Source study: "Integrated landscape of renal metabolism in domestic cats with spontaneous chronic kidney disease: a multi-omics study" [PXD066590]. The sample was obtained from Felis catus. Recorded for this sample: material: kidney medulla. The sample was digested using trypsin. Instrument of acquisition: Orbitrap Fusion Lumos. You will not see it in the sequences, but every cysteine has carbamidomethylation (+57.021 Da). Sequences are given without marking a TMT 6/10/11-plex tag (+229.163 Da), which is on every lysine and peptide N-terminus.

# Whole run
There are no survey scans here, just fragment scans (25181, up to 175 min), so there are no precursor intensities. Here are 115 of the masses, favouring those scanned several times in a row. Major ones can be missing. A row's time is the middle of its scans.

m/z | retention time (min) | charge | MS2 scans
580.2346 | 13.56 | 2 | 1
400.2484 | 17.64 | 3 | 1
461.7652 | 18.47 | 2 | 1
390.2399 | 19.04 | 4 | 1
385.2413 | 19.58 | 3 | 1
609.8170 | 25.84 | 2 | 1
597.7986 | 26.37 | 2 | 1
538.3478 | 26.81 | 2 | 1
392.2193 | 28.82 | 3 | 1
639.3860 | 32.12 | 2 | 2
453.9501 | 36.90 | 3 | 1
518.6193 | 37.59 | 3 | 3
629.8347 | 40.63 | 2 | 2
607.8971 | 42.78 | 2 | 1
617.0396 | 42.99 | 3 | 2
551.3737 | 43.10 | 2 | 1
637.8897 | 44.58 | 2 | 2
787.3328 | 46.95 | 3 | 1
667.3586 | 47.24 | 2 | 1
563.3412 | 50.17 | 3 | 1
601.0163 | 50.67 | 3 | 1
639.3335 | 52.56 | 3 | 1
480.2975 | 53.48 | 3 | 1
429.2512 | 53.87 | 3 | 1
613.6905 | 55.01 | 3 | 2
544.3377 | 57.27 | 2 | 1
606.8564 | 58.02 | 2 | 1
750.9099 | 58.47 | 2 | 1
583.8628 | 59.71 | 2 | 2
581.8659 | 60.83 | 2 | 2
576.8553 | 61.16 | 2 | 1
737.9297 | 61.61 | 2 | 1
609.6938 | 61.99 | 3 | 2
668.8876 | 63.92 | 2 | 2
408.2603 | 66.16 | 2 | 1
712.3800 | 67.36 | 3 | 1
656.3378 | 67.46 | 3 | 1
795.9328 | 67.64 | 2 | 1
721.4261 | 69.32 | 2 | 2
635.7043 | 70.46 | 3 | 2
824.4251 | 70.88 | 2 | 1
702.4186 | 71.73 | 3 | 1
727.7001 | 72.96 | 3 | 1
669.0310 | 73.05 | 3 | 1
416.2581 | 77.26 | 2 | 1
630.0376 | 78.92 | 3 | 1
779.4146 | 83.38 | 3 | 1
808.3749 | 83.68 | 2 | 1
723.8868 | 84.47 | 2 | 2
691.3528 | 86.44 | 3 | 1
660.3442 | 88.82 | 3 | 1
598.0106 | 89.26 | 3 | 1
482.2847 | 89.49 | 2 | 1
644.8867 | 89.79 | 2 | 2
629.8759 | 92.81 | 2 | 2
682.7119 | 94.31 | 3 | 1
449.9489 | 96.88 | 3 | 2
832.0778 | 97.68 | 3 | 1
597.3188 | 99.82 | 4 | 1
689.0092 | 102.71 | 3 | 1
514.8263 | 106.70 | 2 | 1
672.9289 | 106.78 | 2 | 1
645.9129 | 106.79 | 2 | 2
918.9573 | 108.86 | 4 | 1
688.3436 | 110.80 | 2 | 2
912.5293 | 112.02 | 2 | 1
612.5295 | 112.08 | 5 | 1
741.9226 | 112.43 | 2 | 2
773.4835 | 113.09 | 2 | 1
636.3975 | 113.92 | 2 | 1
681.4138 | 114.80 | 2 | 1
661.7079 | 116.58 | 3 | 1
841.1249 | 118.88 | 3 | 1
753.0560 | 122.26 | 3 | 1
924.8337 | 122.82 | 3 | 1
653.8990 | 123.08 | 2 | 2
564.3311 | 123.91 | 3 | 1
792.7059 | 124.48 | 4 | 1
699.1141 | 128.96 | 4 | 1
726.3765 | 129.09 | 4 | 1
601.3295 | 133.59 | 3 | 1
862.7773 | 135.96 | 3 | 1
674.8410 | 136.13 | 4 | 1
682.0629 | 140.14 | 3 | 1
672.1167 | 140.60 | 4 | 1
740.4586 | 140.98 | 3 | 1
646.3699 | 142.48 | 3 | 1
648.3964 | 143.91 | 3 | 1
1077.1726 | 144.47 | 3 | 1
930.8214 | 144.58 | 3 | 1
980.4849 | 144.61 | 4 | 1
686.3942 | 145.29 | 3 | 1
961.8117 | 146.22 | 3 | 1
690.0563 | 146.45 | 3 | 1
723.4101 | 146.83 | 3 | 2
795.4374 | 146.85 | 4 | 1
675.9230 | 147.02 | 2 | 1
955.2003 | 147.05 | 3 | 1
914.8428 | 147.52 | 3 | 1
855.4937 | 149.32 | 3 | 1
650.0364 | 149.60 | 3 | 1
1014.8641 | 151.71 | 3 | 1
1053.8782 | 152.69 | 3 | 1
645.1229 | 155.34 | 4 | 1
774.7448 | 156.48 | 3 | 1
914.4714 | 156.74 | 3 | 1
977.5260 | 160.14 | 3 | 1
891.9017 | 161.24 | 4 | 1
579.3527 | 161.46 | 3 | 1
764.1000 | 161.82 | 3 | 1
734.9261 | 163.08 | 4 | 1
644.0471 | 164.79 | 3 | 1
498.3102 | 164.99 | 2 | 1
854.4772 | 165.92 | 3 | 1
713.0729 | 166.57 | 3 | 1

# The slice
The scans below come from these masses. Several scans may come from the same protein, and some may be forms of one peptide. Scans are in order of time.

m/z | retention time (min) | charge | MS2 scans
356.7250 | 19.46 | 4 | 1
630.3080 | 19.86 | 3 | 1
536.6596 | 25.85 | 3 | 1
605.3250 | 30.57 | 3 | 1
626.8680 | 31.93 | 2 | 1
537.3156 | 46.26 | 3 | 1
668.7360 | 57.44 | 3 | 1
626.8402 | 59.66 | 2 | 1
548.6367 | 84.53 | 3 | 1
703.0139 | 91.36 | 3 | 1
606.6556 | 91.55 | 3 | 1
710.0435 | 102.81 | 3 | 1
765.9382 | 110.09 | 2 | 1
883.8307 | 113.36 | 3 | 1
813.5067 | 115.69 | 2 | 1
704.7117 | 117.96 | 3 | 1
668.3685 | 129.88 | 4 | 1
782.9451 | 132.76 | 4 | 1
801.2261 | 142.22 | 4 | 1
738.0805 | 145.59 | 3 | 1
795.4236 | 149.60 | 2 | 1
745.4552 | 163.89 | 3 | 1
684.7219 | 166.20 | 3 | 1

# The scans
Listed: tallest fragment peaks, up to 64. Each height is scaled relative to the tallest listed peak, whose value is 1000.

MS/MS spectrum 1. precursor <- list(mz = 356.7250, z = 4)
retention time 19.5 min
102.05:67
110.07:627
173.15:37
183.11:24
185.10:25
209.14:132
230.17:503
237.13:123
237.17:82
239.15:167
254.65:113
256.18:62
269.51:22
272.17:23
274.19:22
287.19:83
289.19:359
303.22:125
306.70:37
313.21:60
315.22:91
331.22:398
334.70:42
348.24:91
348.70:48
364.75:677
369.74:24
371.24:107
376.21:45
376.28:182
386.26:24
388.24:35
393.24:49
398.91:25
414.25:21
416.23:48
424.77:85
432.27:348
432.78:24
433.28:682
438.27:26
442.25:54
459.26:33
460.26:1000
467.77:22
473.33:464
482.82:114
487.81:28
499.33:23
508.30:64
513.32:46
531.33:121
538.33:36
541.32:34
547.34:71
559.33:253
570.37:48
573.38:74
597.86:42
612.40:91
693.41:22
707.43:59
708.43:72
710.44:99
Peak assignments: y1 (376.28), y2 (473.33), y2++ (237.17), y3++ (315.22), y4++ (364.75), y5++ (433.28), y5+++ (289.19), y6++ (482.82), y7++ (547.34), b1 (331.22), b2 (460.26), b3 (559.33), b4++ (348.70), y3-NH3 (612.40), y3-NH3++ (306.70), y5-NH3++ (424.77), y7-H2O++ (538.33), b2-H2O (442.25), b3-H2O (541.32), b6-NH3++ (467.77), a1 (303.22), a2 (432.27), a3 (531.33), int. VH-CO (209.14), int. VH (237.13), int. VR (256.18), int. HVR (393.24), immonium E (102.05), immonium H (110.07), whole tag (230.17)
Ranking:
1. TEVHVRPK 99%
From: Cytosol aminopeptidase (LAP3, A0ABI7ZFA4)

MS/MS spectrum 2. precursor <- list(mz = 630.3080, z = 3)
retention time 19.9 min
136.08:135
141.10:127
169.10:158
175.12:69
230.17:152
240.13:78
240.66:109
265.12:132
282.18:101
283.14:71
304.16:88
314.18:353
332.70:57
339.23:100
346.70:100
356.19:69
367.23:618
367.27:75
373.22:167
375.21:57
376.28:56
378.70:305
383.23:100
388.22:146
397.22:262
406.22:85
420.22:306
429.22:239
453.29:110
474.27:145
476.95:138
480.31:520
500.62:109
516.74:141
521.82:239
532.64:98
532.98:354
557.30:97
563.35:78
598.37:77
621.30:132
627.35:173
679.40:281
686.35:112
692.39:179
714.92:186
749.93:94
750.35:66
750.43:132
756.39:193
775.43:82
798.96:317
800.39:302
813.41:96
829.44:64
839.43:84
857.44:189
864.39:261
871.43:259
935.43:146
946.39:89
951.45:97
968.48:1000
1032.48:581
Peak assignments: y1 (175.12), y3 (373.22), y4 (474.27), y5 (621.30), y7 (864.39), y8 (935.43), y9 (1032.48), y9++ (516.74), b1 (367.23), b2 (480.31), b2++ (240.66), b3 (627.35), b3++ (314.18), b4 (756.39), b4++ (378.70), b5 (857.44), b5++ (429.22), y3-NH3 (356.19), y5-CH4SO (557.30), y6-CH4SO (686.35), y7-CH4SO (800.39), y8-CH4SO (871.43), y9-CH4SO (968.48), b3-CH4SO (563.35), b4-CH4SO (692.39), b5-H2O (839.43), b5-H2O++ (420.22), a1 (339.23), a5 (829.44), int. PA-CO (141.10), int. PA (169.10), int. PAN (283.14), whole tag (230.17)
Ranking:
1. HLM(ox)ETPANEM(ox)TPTR 99%
From: Cytosol aminopeptidase (LAP3, A0ABI7ZFA4)

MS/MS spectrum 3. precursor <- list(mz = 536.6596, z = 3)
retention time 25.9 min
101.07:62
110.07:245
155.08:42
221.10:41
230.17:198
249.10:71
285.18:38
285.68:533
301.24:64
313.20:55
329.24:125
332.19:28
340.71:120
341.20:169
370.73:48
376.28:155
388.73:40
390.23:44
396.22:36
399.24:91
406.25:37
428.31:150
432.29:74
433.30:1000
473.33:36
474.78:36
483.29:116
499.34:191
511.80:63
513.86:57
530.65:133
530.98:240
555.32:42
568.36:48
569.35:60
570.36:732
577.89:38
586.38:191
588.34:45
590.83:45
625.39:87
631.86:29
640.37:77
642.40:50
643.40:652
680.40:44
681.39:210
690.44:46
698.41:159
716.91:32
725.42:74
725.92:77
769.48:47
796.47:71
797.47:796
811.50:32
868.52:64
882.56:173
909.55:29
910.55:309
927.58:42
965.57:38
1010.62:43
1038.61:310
Peak assignments: y1 (376.28), y2 (433.30), y3 (570.36), y3++ (285.68), y4 (698.41), y5 (811.50), y5++ (406.25), y6 (868.52), y7 (965.57), y7++ (483.29), y8++ (511.80), y9++ (555.32), y10++ (590.83), y11++ (640.37), b1 (329.24), b2 (428.31), b3 (499.34), b4 (586.38), b5 (643.40), b7 (797.47), b8 (910.55), b9 (1038.61), b10++ (588.34), y4-NH3 (681.39), y4-NH3++ (341.20), y7-NH3++ (474.78), y11-NH3++ (631.86), b4-H2O (568.36), b5-H2O (625.39), a1 (301.24), a7 (769.48), a8 (882.56), a9 (1010.62), prec-H2O+++ (530.65), prec-NH3+++ (530.98), int. GP (155.08), int. PGLQ (396.22), immonium Q (101.07), immonium H (110.07), whole tag (230.17)
Ranking:
1. VVASGPGLQHGK 99%
From: Calponin-homology (CH) domain-containing protein (FLNB, A0ABI7YC43)

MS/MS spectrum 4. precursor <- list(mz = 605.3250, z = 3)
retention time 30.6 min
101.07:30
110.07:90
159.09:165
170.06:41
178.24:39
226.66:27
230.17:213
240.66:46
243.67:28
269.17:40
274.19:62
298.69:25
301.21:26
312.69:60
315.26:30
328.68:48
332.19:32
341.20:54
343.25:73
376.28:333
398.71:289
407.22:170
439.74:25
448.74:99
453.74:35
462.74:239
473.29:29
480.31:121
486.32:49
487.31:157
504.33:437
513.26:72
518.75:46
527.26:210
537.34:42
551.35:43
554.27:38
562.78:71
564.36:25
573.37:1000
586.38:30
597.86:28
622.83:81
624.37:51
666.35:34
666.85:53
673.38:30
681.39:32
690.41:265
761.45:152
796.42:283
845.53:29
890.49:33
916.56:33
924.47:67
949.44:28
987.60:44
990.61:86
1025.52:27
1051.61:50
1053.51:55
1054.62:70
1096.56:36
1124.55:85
Peak assignments: y1 (376.28), y2 (504.33), y3 (690.41), y4 (761.45), y5 (890.49), b1 (343.25), b2 (480.31), b2++ (240.66), b3 (537.34), b3++ (269.17), b4 (624.37), b4++ (312.69), b5 (681.39), b5++ (341.20), b6 (796.42), b6++ (398.71), b7 (924.47), b7++ (462.74), b8 (1053.51), b8++ (527.26), b9 (1124.55), b9++ (562.78), y2-H2O (486.32), y2-NH3 (487.31), y3-NH3 (673.38), b5-H2O++ (332.19), b7-H2O++ (453.74), b8-NH3++ (518.75), b9-NH3++ (554.27), a1 (315.26), a8 (1025.52), a9 (1096.56), immonium Q (101.07), immonium H (110.07), immonium W (159.09), whole tag (230.17)
Ranking:
1. LHGSGDQEAWQK 99%
From: Cytosol aminopeptidase (LAP3, A0ABI7ZFA4)

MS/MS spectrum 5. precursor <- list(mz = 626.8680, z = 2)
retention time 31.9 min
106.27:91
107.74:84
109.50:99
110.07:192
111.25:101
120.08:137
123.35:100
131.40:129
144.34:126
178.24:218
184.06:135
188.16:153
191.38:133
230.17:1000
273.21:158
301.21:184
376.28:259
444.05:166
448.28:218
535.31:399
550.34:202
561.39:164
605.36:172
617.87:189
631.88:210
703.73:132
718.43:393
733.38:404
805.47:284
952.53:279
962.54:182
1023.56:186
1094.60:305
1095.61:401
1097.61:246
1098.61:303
Peak assignments: y1 (376.28), y3 (550.34), y5 (718.43), y6 (805.47), y7 (952.53), b1 (301.21), b2 (448.28), b3 (535.31), a1 (273.21), immonium F (120.08), whole tag (230.17)
Ranking:
1. AFSPASSK 98%
From: Laminin subunit alpha 5 (LAMA5, A0ABI7WF80)

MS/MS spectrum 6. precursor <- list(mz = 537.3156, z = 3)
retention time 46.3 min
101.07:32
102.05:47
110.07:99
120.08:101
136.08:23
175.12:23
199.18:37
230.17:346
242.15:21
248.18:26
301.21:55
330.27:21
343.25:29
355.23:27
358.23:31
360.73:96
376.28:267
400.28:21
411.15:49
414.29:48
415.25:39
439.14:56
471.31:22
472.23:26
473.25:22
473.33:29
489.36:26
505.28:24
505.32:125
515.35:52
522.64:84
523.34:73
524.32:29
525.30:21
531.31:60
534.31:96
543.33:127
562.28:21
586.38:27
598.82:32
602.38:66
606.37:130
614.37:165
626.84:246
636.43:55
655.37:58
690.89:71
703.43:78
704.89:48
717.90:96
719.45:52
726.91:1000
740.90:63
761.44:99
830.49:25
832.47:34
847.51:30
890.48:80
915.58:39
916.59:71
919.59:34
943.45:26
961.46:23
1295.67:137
Peak assignments: y1 (376.28), y4++ (360.73), y7++ (534.31), y8++ (598.82), y9++ (655.37), b1 (301.21), b2 (414.29), b3 (543.33), b4 (614.37), b5 (761.44), b6 (890.48), y3-NH3 (602.38), y4-NH3 (703.43), y5-NH3 (832.47), y7-H2O++ (525.30), a4 (586.38), prec-H2O+++ (531.31), immonium E (102.05), immonium F (120.08), whole tag (230.17)
Ranking:
1. ALEAFETSRK 99%
From: Sorbitol dehydrogenase (SORD, A0ABI8A7R5)

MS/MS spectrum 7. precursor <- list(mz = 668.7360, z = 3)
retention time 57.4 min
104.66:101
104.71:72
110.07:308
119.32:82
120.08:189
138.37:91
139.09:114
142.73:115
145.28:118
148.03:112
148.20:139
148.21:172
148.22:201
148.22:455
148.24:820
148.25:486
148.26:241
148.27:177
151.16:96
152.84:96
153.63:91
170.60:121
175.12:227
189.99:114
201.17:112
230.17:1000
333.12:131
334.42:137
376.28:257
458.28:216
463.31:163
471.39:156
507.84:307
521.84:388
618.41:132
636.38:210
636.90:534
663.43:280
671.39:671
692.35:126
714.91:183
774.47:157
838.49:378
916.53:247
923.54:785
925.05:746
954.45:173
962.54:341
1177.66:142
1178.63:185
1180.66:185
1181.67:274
Peak assignments: y1 (376.28), y2 (463.31), y4 (663.43), y7 (962.54), y11++ (838.49), b2 (458.28), b5++ (521.84), b8++ (671.39), b9++ (714.91), whole tag (230.17)
Ranking:
1. VELNKPSDSISK 99%
From: hypoxia-inducible factor-proline dioxygenase (EGLN1, A0ABI7XJX6)

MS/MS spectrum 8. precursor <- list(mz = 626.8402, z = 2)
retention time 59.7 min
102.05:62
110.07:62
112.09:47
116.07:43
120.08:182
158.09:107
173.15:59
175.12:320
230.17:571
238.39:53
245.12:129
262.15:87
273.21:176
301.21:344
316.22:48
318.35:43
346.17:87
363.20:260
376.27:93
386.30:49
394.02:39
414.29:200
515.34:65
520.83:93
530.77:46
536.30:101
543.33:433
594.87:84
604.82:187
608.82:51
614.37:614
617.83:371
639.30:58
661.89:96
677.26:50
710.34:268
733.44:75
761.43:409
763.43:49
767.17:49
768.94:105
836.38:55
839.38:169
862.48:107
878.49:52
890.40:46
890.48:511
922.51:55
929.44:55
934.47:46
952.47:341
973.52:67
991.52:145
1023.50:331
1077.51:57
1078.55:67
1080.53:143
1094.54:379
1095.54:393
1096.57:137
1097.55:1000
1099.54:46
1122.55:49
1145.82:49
Compared with scan 6, the neutral mass is about 357.26 Da lighter. Shared peaks include that scan's b1, b2, b3, b4, b5 and b6.
Peak assignments: y1 (175.12), y2 (262.15), y3 (363.20), y5 (639.30), y6 (710.34), y7 (839.38), y8 (952.47), b1 (301.21), b2 (414.29), b3 (543.33), b4 (614.37), b5 (761.43), b6 (890.48), b7 (991.52), b8 (1078.55), y1-NH3 (158.09), y2-NH3 (245.12), y3-NH3 (346.17), b7-H2O (973.52), a1 (273.21), a2 (386.30), a3 (515.34), a5 (733.44), a6 (862.48), prec-H2O++ (617.83), immonium E (102.05), immonium R-NH3 (112.09), immonium F (120.08), whole tag (230.17)
Ranking:
1. ALEAFETSR 99%
From: Sorbitol dehydrogenase (SORD, A0ABI8A7R5)

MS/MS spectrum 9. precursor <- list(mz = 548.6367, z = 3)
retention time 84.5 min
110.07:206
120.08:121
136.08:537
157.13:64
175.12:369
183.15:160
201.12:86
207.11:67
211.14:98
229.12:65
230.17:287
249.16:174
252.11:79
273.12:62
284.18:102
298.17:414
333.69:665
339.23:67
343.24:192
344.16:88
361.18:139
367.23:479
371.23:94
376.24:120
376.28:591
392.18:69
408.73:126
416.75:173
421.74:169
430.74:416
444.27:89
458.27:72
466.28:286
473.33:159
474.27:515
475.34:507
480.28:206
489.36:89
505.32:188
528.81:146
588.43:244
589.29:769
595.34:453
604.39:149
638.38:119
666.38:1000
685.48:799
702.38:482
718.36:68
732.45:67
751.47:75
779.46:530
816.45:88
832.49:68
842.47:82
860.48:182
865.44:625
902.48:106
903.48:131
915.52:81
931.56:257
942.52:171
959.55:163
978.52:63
Peak assignments: y1 (175.12), y3 (361.18), y4 (474.27), y5 (589.29), y6 (702.38), y7 (865.44), y8 (978.52), b1 (367.23), b3 (595.34), b3++ (298.17), b4 (666.38), b4++ (333.69), b5 (779.46), b6 (942.52), y2-NH3 (273.12), y3-NH3 (344.16), a1 (339.23), a4 (638.38), a5 (751.47), int. VE-CO (201.12), int. VE (229.12), int. YID (392.18), immonium H (110.07), immonium Y (136.08), whole tag (230.17)
Ranking:
1. HVEAIYIDIADR 99%
From: Phosphatidylinositol transfer protein alpha isoform (PITPNA, A0ABI8ALN4)

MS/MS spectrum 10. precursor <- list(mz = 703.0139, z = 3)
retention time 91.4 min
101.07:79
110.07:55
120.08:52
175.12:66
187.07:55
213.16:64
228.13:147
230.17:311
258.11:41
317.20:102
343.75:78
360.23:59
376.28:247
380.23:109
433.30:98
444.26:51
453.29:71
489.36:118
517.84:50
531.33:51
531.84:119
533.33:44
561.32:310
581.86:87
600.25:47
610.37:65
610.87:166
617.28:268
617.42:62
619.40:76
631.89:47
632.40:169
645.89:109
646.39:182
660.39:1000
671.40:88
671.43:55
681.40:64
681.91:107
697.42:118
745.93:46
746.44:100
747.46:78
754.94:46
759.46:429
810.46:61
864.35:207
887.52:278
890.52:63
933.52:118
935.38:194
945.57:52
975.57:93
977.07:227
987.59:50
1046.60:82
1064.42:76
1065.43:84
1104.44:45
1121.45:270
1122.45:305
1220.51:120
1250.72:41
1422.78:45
Peak assignments: y1 (175.12), y5 (617.28), y7 (864.35), y8 (935.38), y9 (1064.42), y10 (1121.45), y11 (1220.51), b1 (317.20), b3 (561.32), b4 (660.39), b5 (759.46), b6 (887.52), y5-NH3 (600.25), a3 (533.33), a4 (632.40), int. GE (187.07), int. VQ (228.13), int. GEA (258.11), immonium Q (101.07), immonium F (120.08), whole tag (230.17), y9 iso1 (1065.43), y10 iso1 (1122.45)
Ranking:
1. SPFVVQVGEACSPNACR 99%
From: Calponin-homology (CH) domain-containing protein (FLNB, A0ABI7YC43)

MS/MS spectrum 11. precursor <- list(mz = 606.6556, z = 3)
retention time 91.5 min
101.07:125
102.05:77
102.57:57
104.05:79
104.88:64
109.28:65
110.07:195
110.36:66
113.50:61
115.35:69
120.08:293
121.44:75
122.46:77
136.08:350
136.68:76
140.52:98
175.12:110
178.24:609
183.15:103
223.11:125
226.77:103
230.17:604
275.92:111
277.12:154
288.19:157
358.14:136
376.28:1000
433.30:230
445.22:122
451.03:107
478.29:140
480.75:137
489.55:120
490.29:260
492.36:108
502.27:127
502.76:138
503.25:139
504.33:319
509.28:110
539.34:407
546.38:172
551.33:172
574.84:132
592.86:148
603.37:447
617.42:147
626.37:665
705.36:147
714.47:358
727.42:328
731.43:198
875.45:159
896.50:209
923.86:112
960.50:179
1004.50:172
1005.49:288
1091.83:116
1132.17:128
Peak assignments: y1 (376.28), y2 (539.34), y3 (626.37), y4 (727.42), b2 (490.29), b3 (603.37), b4 (731.43), b6 (960.50), b6-CH4SO (896.50), int. QND (358.14), immonium Q (101.07), immonium M (104.05), immonium Y (136.08), whole tag (230.17)
Ranking:
1. M(ox)LIQNDMTSYK 99%
From: medium-chain acyl-CoA ligase (ACSM3, A0ABI7Z0V5)

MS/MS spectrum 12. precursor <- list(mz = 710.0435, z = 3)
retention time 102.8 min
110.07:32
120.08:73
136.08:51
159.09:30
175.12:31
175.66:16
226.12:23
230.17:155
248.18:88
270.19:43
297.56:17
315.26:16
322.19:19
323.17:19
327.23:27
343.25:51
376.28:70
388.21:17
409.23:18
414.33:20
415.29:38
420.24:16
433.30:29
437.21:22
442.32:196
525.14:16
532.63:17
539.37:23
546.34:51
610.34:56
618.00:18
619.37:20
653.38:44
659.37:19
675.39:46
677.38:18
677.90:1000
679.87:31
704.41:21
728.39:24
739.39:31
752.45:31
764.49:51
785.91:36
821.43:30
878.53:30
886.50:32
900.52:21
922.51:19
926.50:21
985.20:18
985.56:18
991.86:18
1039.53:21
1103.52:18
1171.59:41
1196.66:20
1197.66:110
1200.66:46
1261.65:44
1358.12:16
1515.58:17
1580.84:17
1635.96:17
Peak assignments: y1 (376.28), y3 (610.34), y4 (739.39), y7 (1103.52), b1 (343.25), b2 (442.32), b3 (539.37), b5 (764.49), b6 (878.53), y3-CH4SO (546.34), y4-CH4SO (675.39), y7-CH4SO (1039.53), a1 (315.26), a2 (414.33), int. PPQ (323.17), int. PPQN (437.21), immonium F (120.08), immonium Y (136.08), whole tag (230.17)
Ranking:
1. IVPPQNFSNYESM(ox)K 99%
From: medium-chain acyl-CoA ligase (ACSM3, A0ABI7Z0V5)

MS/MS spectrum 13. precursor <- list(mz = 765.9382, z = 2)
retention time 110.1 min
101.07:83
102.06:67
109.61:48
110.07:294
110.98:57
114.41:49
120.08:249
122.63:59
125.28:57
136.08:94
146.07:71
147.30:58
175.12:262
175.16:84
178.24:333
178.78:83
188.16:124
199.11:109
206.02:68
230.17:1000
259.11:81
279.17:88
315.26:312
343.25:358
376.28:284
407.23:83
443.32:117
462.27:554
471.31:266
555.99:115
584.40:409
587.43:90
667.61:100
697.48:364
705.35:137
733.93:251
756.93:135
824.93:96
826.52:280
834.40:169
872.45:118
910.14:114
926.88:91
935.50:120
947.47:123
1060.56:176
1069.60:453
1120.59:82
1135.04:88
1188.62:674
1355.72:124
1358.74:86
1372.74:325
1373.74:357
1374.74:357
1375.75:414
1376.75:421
Peak assignments: y1 (175.12), y4 (462.27), y6 (705.35), y7 (834.40), y8 (947.47), y9 (1060.56), y11 (1188.62), b1 (343.25), b3 (471.31), b4 (584.40), b5 (697.48), b6 (826.52), b8 (1069.60), a1 (315.26), a3 (443.32), prec-H2O++ (756.93), immonium Q (101.07), immonium E (102.06), whole tag (230.17)
Ranking:
1. IGALLEQDSVTR 99%
From: ADP-ribosylhydrolase ARH3 (ADPRS, A0ABI7ZRU0)

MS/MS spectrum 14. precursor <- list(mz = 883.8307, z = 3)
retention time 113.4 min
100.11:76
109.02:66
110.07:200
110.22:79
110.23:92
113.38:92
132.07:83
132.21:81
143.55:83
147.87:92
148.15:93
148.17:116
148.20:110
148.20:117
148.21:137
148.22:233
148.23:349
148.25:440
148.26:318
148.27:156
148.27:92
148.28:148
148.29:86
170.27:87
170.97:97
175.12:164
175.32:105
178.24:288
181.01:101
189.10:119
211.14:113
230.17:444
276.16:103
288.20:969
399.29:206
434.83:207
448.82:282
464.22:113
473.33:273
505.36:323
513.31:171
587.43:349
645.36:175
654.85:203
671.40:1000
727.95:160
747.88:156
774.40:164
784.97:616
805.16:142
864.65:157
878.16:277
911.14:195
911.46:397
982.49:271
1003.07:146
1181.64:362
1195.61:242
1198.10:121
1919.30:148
Peak assignments: y1 (175.12), y2 (288.20), y5 (645.36), y6 (774.40), y7 (911.46), y8 (982.49), y10 (1195.61), y11++ (654.85), b1 (587.43), b3++ (399.29), b4++ (448.82), b5++ (505.36), b8++ (671.40), b9++ (727.95), b10++ (784.97), b14++ (1003.07), b17++ (1181.64), prec-NH3+++ (878.16), int. PL (211.14), immonium H (110.07), whole tag (230.17)
Ranking:
1. KPLVLCGDLNVAHEEIDLR 99%
From: DNA-(apurinic or apyrimidinic site) endonuclease (APEX1, A0ABI7XEN7)

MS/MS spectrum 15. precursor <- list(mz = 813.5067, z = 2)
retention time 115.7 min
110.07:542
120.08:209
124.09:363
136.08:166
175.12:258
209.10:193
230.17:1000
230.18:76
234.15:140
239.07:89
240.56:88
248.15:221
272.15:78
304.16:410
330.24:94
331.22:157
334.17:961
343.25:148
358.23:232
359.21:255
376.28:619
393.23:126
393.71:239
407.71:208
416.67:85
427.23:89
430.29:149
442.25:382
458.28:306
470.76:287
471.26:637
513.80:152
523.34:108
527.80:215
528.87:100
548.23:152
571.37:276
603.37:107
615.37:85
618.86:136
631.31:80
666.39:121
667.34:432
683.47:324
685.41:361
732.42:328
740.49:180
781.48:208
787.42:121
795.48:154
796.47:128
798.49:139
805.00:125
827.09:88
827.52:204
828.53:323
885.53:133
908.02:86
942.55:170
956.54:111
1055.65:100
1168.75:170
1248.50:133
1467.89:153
Peak assignments: y1 (376.28), y4 (683.47), y5 (740.49), y6 (827.52), b1 (359.21), b2 (458.28), b3 (571.37), b4 (685.41), b5 (798.49), b6 (885.53), b7 (942.55), a1 (331.22), a2 (430.29), whole tag (230.17), y6 iso1 (828.53)
Ranking:
1. EVLNISGPPLK via the M+1 peak 99%
From: Cytosol aminopeptidase (LAP3, A0ABI7ZFA4)

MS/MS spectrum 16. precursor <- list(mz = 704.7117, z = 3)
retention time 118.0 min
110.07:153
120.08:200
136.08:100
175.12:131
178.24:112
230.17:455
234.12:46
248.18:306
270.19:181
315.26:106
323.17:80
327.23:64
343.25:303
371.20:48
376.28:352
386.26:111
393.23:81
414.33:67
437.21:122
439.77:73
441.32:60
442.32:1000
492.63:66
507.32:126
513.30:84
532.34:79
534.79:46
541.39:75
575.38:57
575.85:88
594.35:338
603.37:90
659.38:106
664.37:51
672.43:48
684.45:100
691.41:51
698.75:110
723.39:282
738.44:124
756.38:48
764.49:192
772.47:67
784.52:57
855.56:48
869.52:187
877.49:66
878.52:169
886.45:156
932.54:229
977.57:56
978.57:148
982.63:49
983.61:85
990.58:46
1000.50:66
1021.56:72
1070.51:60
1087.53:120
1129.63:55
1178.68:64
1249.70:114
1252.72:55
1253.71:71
Compared with scan 12, this peptide measures about 16.00 Da lighter. The peaks in common include that scan's b1, b2, b5, b6 and y1. Moved by the same mass: scan 12's y3 to 594.35, y4 to 723.39, y7 to 1087.53.
Peak assignments: y1 (376.28), y2 (507.32), y3 (594.35), y4 (723.39), y5 (886.45), y6 (1000.50), y7 (1087.53), b1 (343.25), b2 (442.32), b5 (764.49), b6 (878.52), y7-NH3 (1070.51), a1 (315.26), a2 (414.33), int. PPQ (323.17), int. PPQN (437.21), immonium F (120.08), immonium Y (136.08), whole tag (230.17)
Ranking:
1. IVPPQNFSNYESMK 99%
From: medium-chain acyl-CoA ligase (ACSM3, A0ABI7Z0V5)

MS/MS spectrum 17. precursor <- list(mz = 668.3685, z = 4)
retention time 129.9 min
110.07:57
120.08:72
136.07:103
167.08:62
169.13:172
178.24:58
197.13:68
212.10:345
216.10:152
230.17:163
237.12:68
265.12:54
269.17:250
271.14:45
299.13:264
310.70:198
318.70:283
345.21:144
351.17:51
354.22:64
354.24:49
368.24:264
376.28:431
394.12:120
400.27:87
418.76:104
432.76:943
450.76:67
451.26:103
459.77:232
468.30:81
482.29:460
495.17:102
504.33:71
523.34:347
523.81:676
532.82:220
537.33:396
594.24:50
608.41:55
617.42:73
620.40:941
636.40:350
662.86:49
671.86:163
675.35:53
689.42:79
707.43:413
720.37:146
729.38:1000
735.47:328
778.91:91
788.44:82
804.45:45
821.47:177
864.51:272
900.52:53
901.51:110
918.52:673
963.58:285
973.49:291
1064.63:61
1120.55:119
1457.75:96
Peak assignments: y1 (376.28), y2 (523.34), y3 (620.40), y3++ (310.70), y4 (707.43), y4++ (354.22), y5 (821.47), y6 (918.52), y6++ (459.77), b2 (400.27), b3 (537.33), b3++ (269.17), b4 (636.40), b4++ (318.70), b5 (735.47), b5++ (368.24), b6 (864.51), b6++ (432.76), b7 (963.58), b7++ (482.29), b8 (1064.63), b8++ (532.82), b10++ (671.86), b11 (1457.75), b11++ (729.38), b12++ (778.91), y4-H2O (689.42), y4-H2O++ (345.21), y5-NH3 (804.45), y6-H2O (900.52), y6-H2O++ (450.76), b8-H2O++ (523.81), b10-H2O++ (662.86), b11-H2O++ (720.37), a4 (608.41), int. VP-CO (169.13), int. VP (197.13), int. PN (212.10), int. TY-CO (237.12), int. TY (265.12), int. PNS (299.13), int. YDD (394.12), int. TYDD (495.17), immonium H (110.07), immonium F (120.08), immonium Y (136.07), whole tag (230.17)
Ranking:
1. GLHVVEVTYDDVPVPNSPFK 99%
From: Calponin-homology (CH) domain-containing protein (FLNB, A0ABI7YC43)

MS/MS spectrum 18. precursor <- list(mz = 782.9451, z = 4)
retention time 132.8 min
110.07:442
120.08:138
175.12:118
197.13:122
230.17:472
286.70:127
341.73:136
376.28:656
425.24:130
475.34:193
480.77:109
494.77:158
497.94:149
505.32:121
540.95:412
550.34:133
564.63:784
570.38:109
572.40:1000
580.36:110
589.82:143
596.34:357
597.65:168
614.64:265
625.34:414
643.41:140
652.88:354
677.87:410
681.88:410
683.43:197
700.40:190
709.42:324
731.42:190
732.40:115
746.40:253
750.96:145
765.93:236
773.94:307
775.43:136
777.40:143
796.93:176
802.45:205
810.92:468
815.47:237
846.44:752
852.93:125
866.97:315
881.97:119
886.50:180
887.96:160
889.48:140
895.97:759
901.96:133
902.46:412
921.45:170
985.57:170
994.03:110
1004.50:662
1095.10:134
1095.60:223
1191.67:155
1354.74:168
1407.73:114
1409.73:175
Peak assignments: y1 (376.28), y2 (475.34), y3 (572.40), y3++ (286.70), b6 (1191.67), b6++ (596.34), b7 (1354.74), b7++ (677.87), b8++ (746.40), b8+++ (497.94), b9++ (810.92), b9+++ (540.95), b10++ (846.44), b10+++ (564.63), b11++ (895.97), b11+++ (597.65), b13++ (994.03), y4-NH3 (683.43), int. VP (197.13), int. PVLD (425.24), immonium H (110.07), immonium F (120.08), whole tag (230.17)
Ranking:
1. KDNDFIYHEAVPVLDTLQPVK 99%
From: Protein tyrosine phosphatase non-receptor type 23 (PTPN23, A0ABI8AR12)

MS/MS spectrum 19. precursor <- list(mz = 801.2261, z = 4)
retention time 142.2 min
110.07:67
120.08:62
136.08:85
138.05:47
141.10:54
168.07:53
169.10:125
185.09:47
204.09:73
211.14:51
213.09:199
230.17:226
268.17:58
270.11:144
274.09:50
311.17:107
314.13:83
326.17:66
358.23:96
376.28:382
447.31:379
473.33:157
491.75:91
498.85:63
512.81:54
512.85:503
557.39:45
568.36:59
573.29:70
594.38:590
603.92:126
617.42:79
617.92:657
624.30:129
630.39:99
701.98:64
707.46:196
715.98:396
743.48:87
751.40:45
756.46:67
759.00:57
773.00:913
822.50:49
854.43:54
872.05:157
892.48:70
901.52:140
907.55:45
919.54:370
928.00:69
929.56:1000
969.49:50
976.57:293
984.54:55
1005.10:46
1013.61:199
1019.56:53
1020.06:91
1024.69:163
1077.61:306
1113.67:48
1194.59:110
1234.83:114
Peak assignments: y1 (376.28), y2 (447.31), y3 (594.38), y4 (707.46), y5 (822.50), y6 (919.54), y7 (976.57), y8 (1077.61), y17++ (984.54), b2 (358.23), b4 (568.36), b6 (1024.69), b6++ (512.85), b8 (1234.83), b8++ (617.92), b10++ (715.98), b11++ (773.00), b13++ (872.05), b14++ (929.56), b16++ (1013.61), b18++ (1113.67), b16-NH3++ (1005.10), int. AP-CO (141.10), int. AP (169.10), int. DP-CO (185.09), int. PL (211.14), int. DP (213.09), int. PAV (268.17), int. GPD (270.11), int. PVN (311.17), int. PTD (314.13), int. PDI (326.17), int. PVNPTD (624.30), immonium F (120.08), whole tag (230.17)
Ranking:
1. GAPLVKPLPVNPTDPAVTGPDIFAK 99%
From: Protein tyrosine phosphatase non-receptor type 23 (PTPN23, A0ABI8AR12)

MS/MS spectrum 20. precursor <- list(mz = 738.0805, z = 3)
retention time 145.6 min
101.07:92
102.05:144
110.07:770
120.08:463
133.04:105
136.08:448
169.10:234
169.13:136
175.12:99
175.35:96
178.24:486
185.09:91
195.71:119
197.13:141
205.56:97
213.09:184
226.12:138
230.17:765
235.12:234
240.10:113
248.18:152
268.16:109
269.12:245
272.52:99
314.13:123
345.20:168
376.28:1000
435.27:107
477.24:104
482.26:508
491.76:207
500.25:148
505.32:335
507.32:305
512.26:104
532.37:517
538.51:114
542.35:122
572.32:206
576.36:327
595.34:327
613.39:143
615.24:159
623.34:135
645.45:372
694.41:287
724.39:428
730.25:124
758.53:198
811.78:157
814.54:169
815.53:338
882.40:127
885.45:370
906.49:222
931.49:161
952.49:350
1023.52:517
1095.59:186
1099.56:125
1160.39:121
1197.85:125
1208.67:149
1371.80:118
Peak assignments: y1 (376.28), y3 (532.37), y4 (645.45), y5 (758.53), b3 (623.34), b4 (724.39), b6 (952.49), b7 (1023.52), a3 (595.34), int. APG (226.12), int. PGN (269.12), immonium Y (136.08), whole tag (230.17)
Ranking:
1. VMYTPMAPGNYLIGVK 99%
From: Calponin-homology (CH) domain-containing protein (FLNB, A0ABI7YC43)

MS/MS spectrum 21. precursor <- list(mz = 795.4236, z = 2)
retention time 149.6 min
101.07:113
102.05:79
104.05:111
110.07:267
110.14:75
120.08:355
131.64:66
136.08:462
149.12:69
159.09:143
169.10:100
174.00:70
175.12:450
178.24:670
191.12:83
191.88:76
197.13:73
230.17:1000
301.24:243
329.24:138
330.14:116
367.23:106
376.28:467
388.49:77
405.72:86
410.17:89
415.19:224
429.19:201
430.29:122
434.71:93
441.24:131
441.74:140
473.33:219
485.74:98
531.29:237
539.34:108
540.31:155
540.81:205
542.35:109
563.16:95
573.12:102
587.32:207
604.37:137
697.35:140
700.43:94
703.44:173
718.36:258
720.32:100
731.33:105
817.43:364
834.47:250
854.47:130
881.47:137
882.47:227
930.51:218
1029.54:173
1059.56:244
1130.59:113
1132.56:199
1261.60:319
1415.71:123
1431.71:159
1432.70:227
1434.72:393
Peak assignments: y1 (175.12), y5 (531.29), y10 (1132.56), y11 (1261.60), b1 (329.24), b3 (587.32), b4 (718.36), b5 (817.43), b6 (930.51), b7 (1059.56), b8 (1130.59), b11 (1415.71), y3-NH3 (330.14), y8-H2O (854.47), a1 (301.24), a2 (430.29), immonium E (102.05), immonium M (104.05), whole tag (230.17)
Ranking:
1. VEEMVLEAIGDR 99%
From: Paralemmin 3 (PALM3, A0ABI8ASW0)

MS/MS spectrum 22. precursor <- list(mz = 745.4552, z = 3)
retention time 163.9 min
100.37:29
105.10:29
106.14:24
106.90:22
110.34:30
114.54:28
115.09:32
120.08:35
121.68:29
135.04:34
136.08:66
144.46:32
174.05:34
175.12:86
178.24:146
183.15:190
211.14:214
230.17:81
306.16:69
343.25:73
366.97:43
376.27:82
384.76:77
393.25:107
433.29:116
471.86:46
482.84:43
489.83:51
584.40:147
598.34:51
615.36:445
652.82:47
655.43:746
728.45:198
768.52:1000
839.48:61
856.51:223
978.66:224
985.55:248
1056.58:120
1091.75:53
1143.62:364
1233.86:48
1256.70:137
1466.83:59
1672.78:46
Peak assignments: y1 (175.12), y2 (306.16), y5 (615.36), y6 (728.45), y7 (856.51), y8 (985.55), y9 (1056.58), y10 (1143.62), y11 (1256.70), y13 (1466.83), b1 (343.25), b4 (584.40), b5 (655.43), b6 (768.52), b8 (978.66), b9 (1091.75), y5-NH3 (598.34), y7-NH3 (839.48), int. LP-CO (183.15), int. LP (211.14), whole tag (230.17)
Ranking:
1. LLGAALPLLSAEQLPLVMR 99%
From: MYB binding protein 1a (MYBBP1A, A0ABI8AC58)

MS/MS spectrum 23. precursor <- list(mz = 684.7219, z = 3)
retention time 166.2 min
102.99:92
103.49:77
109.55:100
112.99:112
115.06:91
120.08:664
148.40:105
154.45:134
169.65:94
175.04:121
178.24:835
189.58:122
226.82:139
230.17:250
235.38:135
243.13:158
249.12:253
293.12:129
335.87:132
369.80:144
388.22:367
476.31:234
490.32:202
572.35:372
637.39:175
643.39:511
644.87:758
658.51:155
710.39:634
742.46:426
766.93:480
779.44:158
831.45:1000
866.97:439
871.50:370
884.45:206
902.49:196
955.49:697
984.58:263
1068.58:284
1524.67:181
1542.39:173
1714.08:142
Peak assignments: y5 (572.35), y6 (643.39), y7 (742.46), y8 (871.50), y9 (984.58), b2 (490.32), b3 (637.39), b5 (884.45), b6 (955.49), b7 (1068.58), immonium F (120.08), whole tag (230.17)
Ranking:
1. IFFCSALLEVAGQVLR 99%
From: Intercellular adhesion molecule 1 (ICAM1, A0ABI7Z913)

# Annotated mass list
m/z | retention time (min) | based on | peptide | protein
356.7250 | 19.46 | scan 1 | TEVHVRPK | LAP3
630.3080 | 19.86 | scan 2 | HLM(ox)ETPANEM(ox)TPTR | LAP3
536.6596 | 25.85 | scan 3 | VVASGPGLQHGK | FLNB
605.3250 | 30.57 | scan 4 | LHGSGDQEAWQK | LAP3
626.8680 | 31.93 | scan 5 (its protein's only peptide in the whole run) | AFSPASSK | LAMA5 (rests on one peptide)
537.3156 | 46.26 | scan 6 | ALEAFETSRK | SORD
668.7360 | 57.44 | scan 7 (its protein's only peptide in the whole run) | VELNKPSDSISK | EGLN1 (rests on one peptide)
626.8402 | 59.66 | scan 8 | ALEAFETSR | SORD
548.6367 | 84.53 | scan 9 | HVEAIYIDIADR | PITPNA
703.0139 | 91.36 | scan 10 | SPFVVQVGEACSPNACR | FLNB
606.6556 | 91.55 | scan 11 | M(ox)LIQNDMTSYK | ACSM3
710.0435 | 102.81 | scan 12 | IVPPQNFSNYESM(ox)K | ACSM3
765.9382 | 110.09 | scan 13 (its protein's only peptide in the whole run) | IGALLEQDSVTR | ADPRS (rests on one peptide)
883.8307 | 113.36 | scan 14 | KPLVLCGDLNVAHEEIDLR | APEX1
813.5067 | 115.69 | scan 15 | EVLNISGPPLK via the M+1 peak | LAP3
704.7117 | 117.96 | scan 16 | IVPPQNFSNYESMK | ACSM3
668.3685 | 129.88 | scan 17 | GLHVVEVTYDDVPVPNSPFK | FLNB
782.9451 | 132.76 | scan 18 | KDNDFIYHEAVPVLDTLQPVK | PTPN23
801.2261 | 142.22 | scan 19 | GAPLVKPLPVNPTDPAVTGPDIFAK | PTPN23
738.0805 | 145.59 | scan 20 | VMYTPMAPGNYLIGVK | FLNB
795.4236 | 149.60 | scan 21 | VEEMVLEAIGDR | PALM3
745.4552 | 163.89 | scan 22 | LLGAALPLLSAEQLPLVMR | MYBBP1A
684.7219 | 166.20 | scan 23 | IFFCSALLEVAGQVLR | ICAM1

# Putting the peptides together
- Scans 1, 2, 4 and 15: 4 peptides of Cytosol aminopeptidase (LAP3, A0ABI7ZFA4). These scans cover residues 69-79, 177-188, 201-214 and 230-237 of its 519 residues.
- Scans 3, 10, 17 and 20: 4 peptides of Calponin-homology (CH) domain-containing protein (FLNB, A0ABI7YC43). These scans cover residues 440-456, 1136-1147, 1300-1319 and 2471-2486 of its 2633 residues.
- Scans 6 and 8: 2 peptides of Sorbitol dehydrogenase (SORD, A0ABI8A7R5). These scans cover residues 330-339 of its 356 residues.
- Scans 11, 12 and 16: 2 peptides of medium-chain acyl-CoA ligase (ACSM3, A0ABI7Z0V5). These scans cover residues 34-47 and 332-342 of its 586 residues.
- Scans 18 and 19: 2 peptides of Protein tyrosine phosphatase non-receptor type 23 (PTPN23, A0ABI8AR12). These scans cover residues 314-359 of its 1671 residues.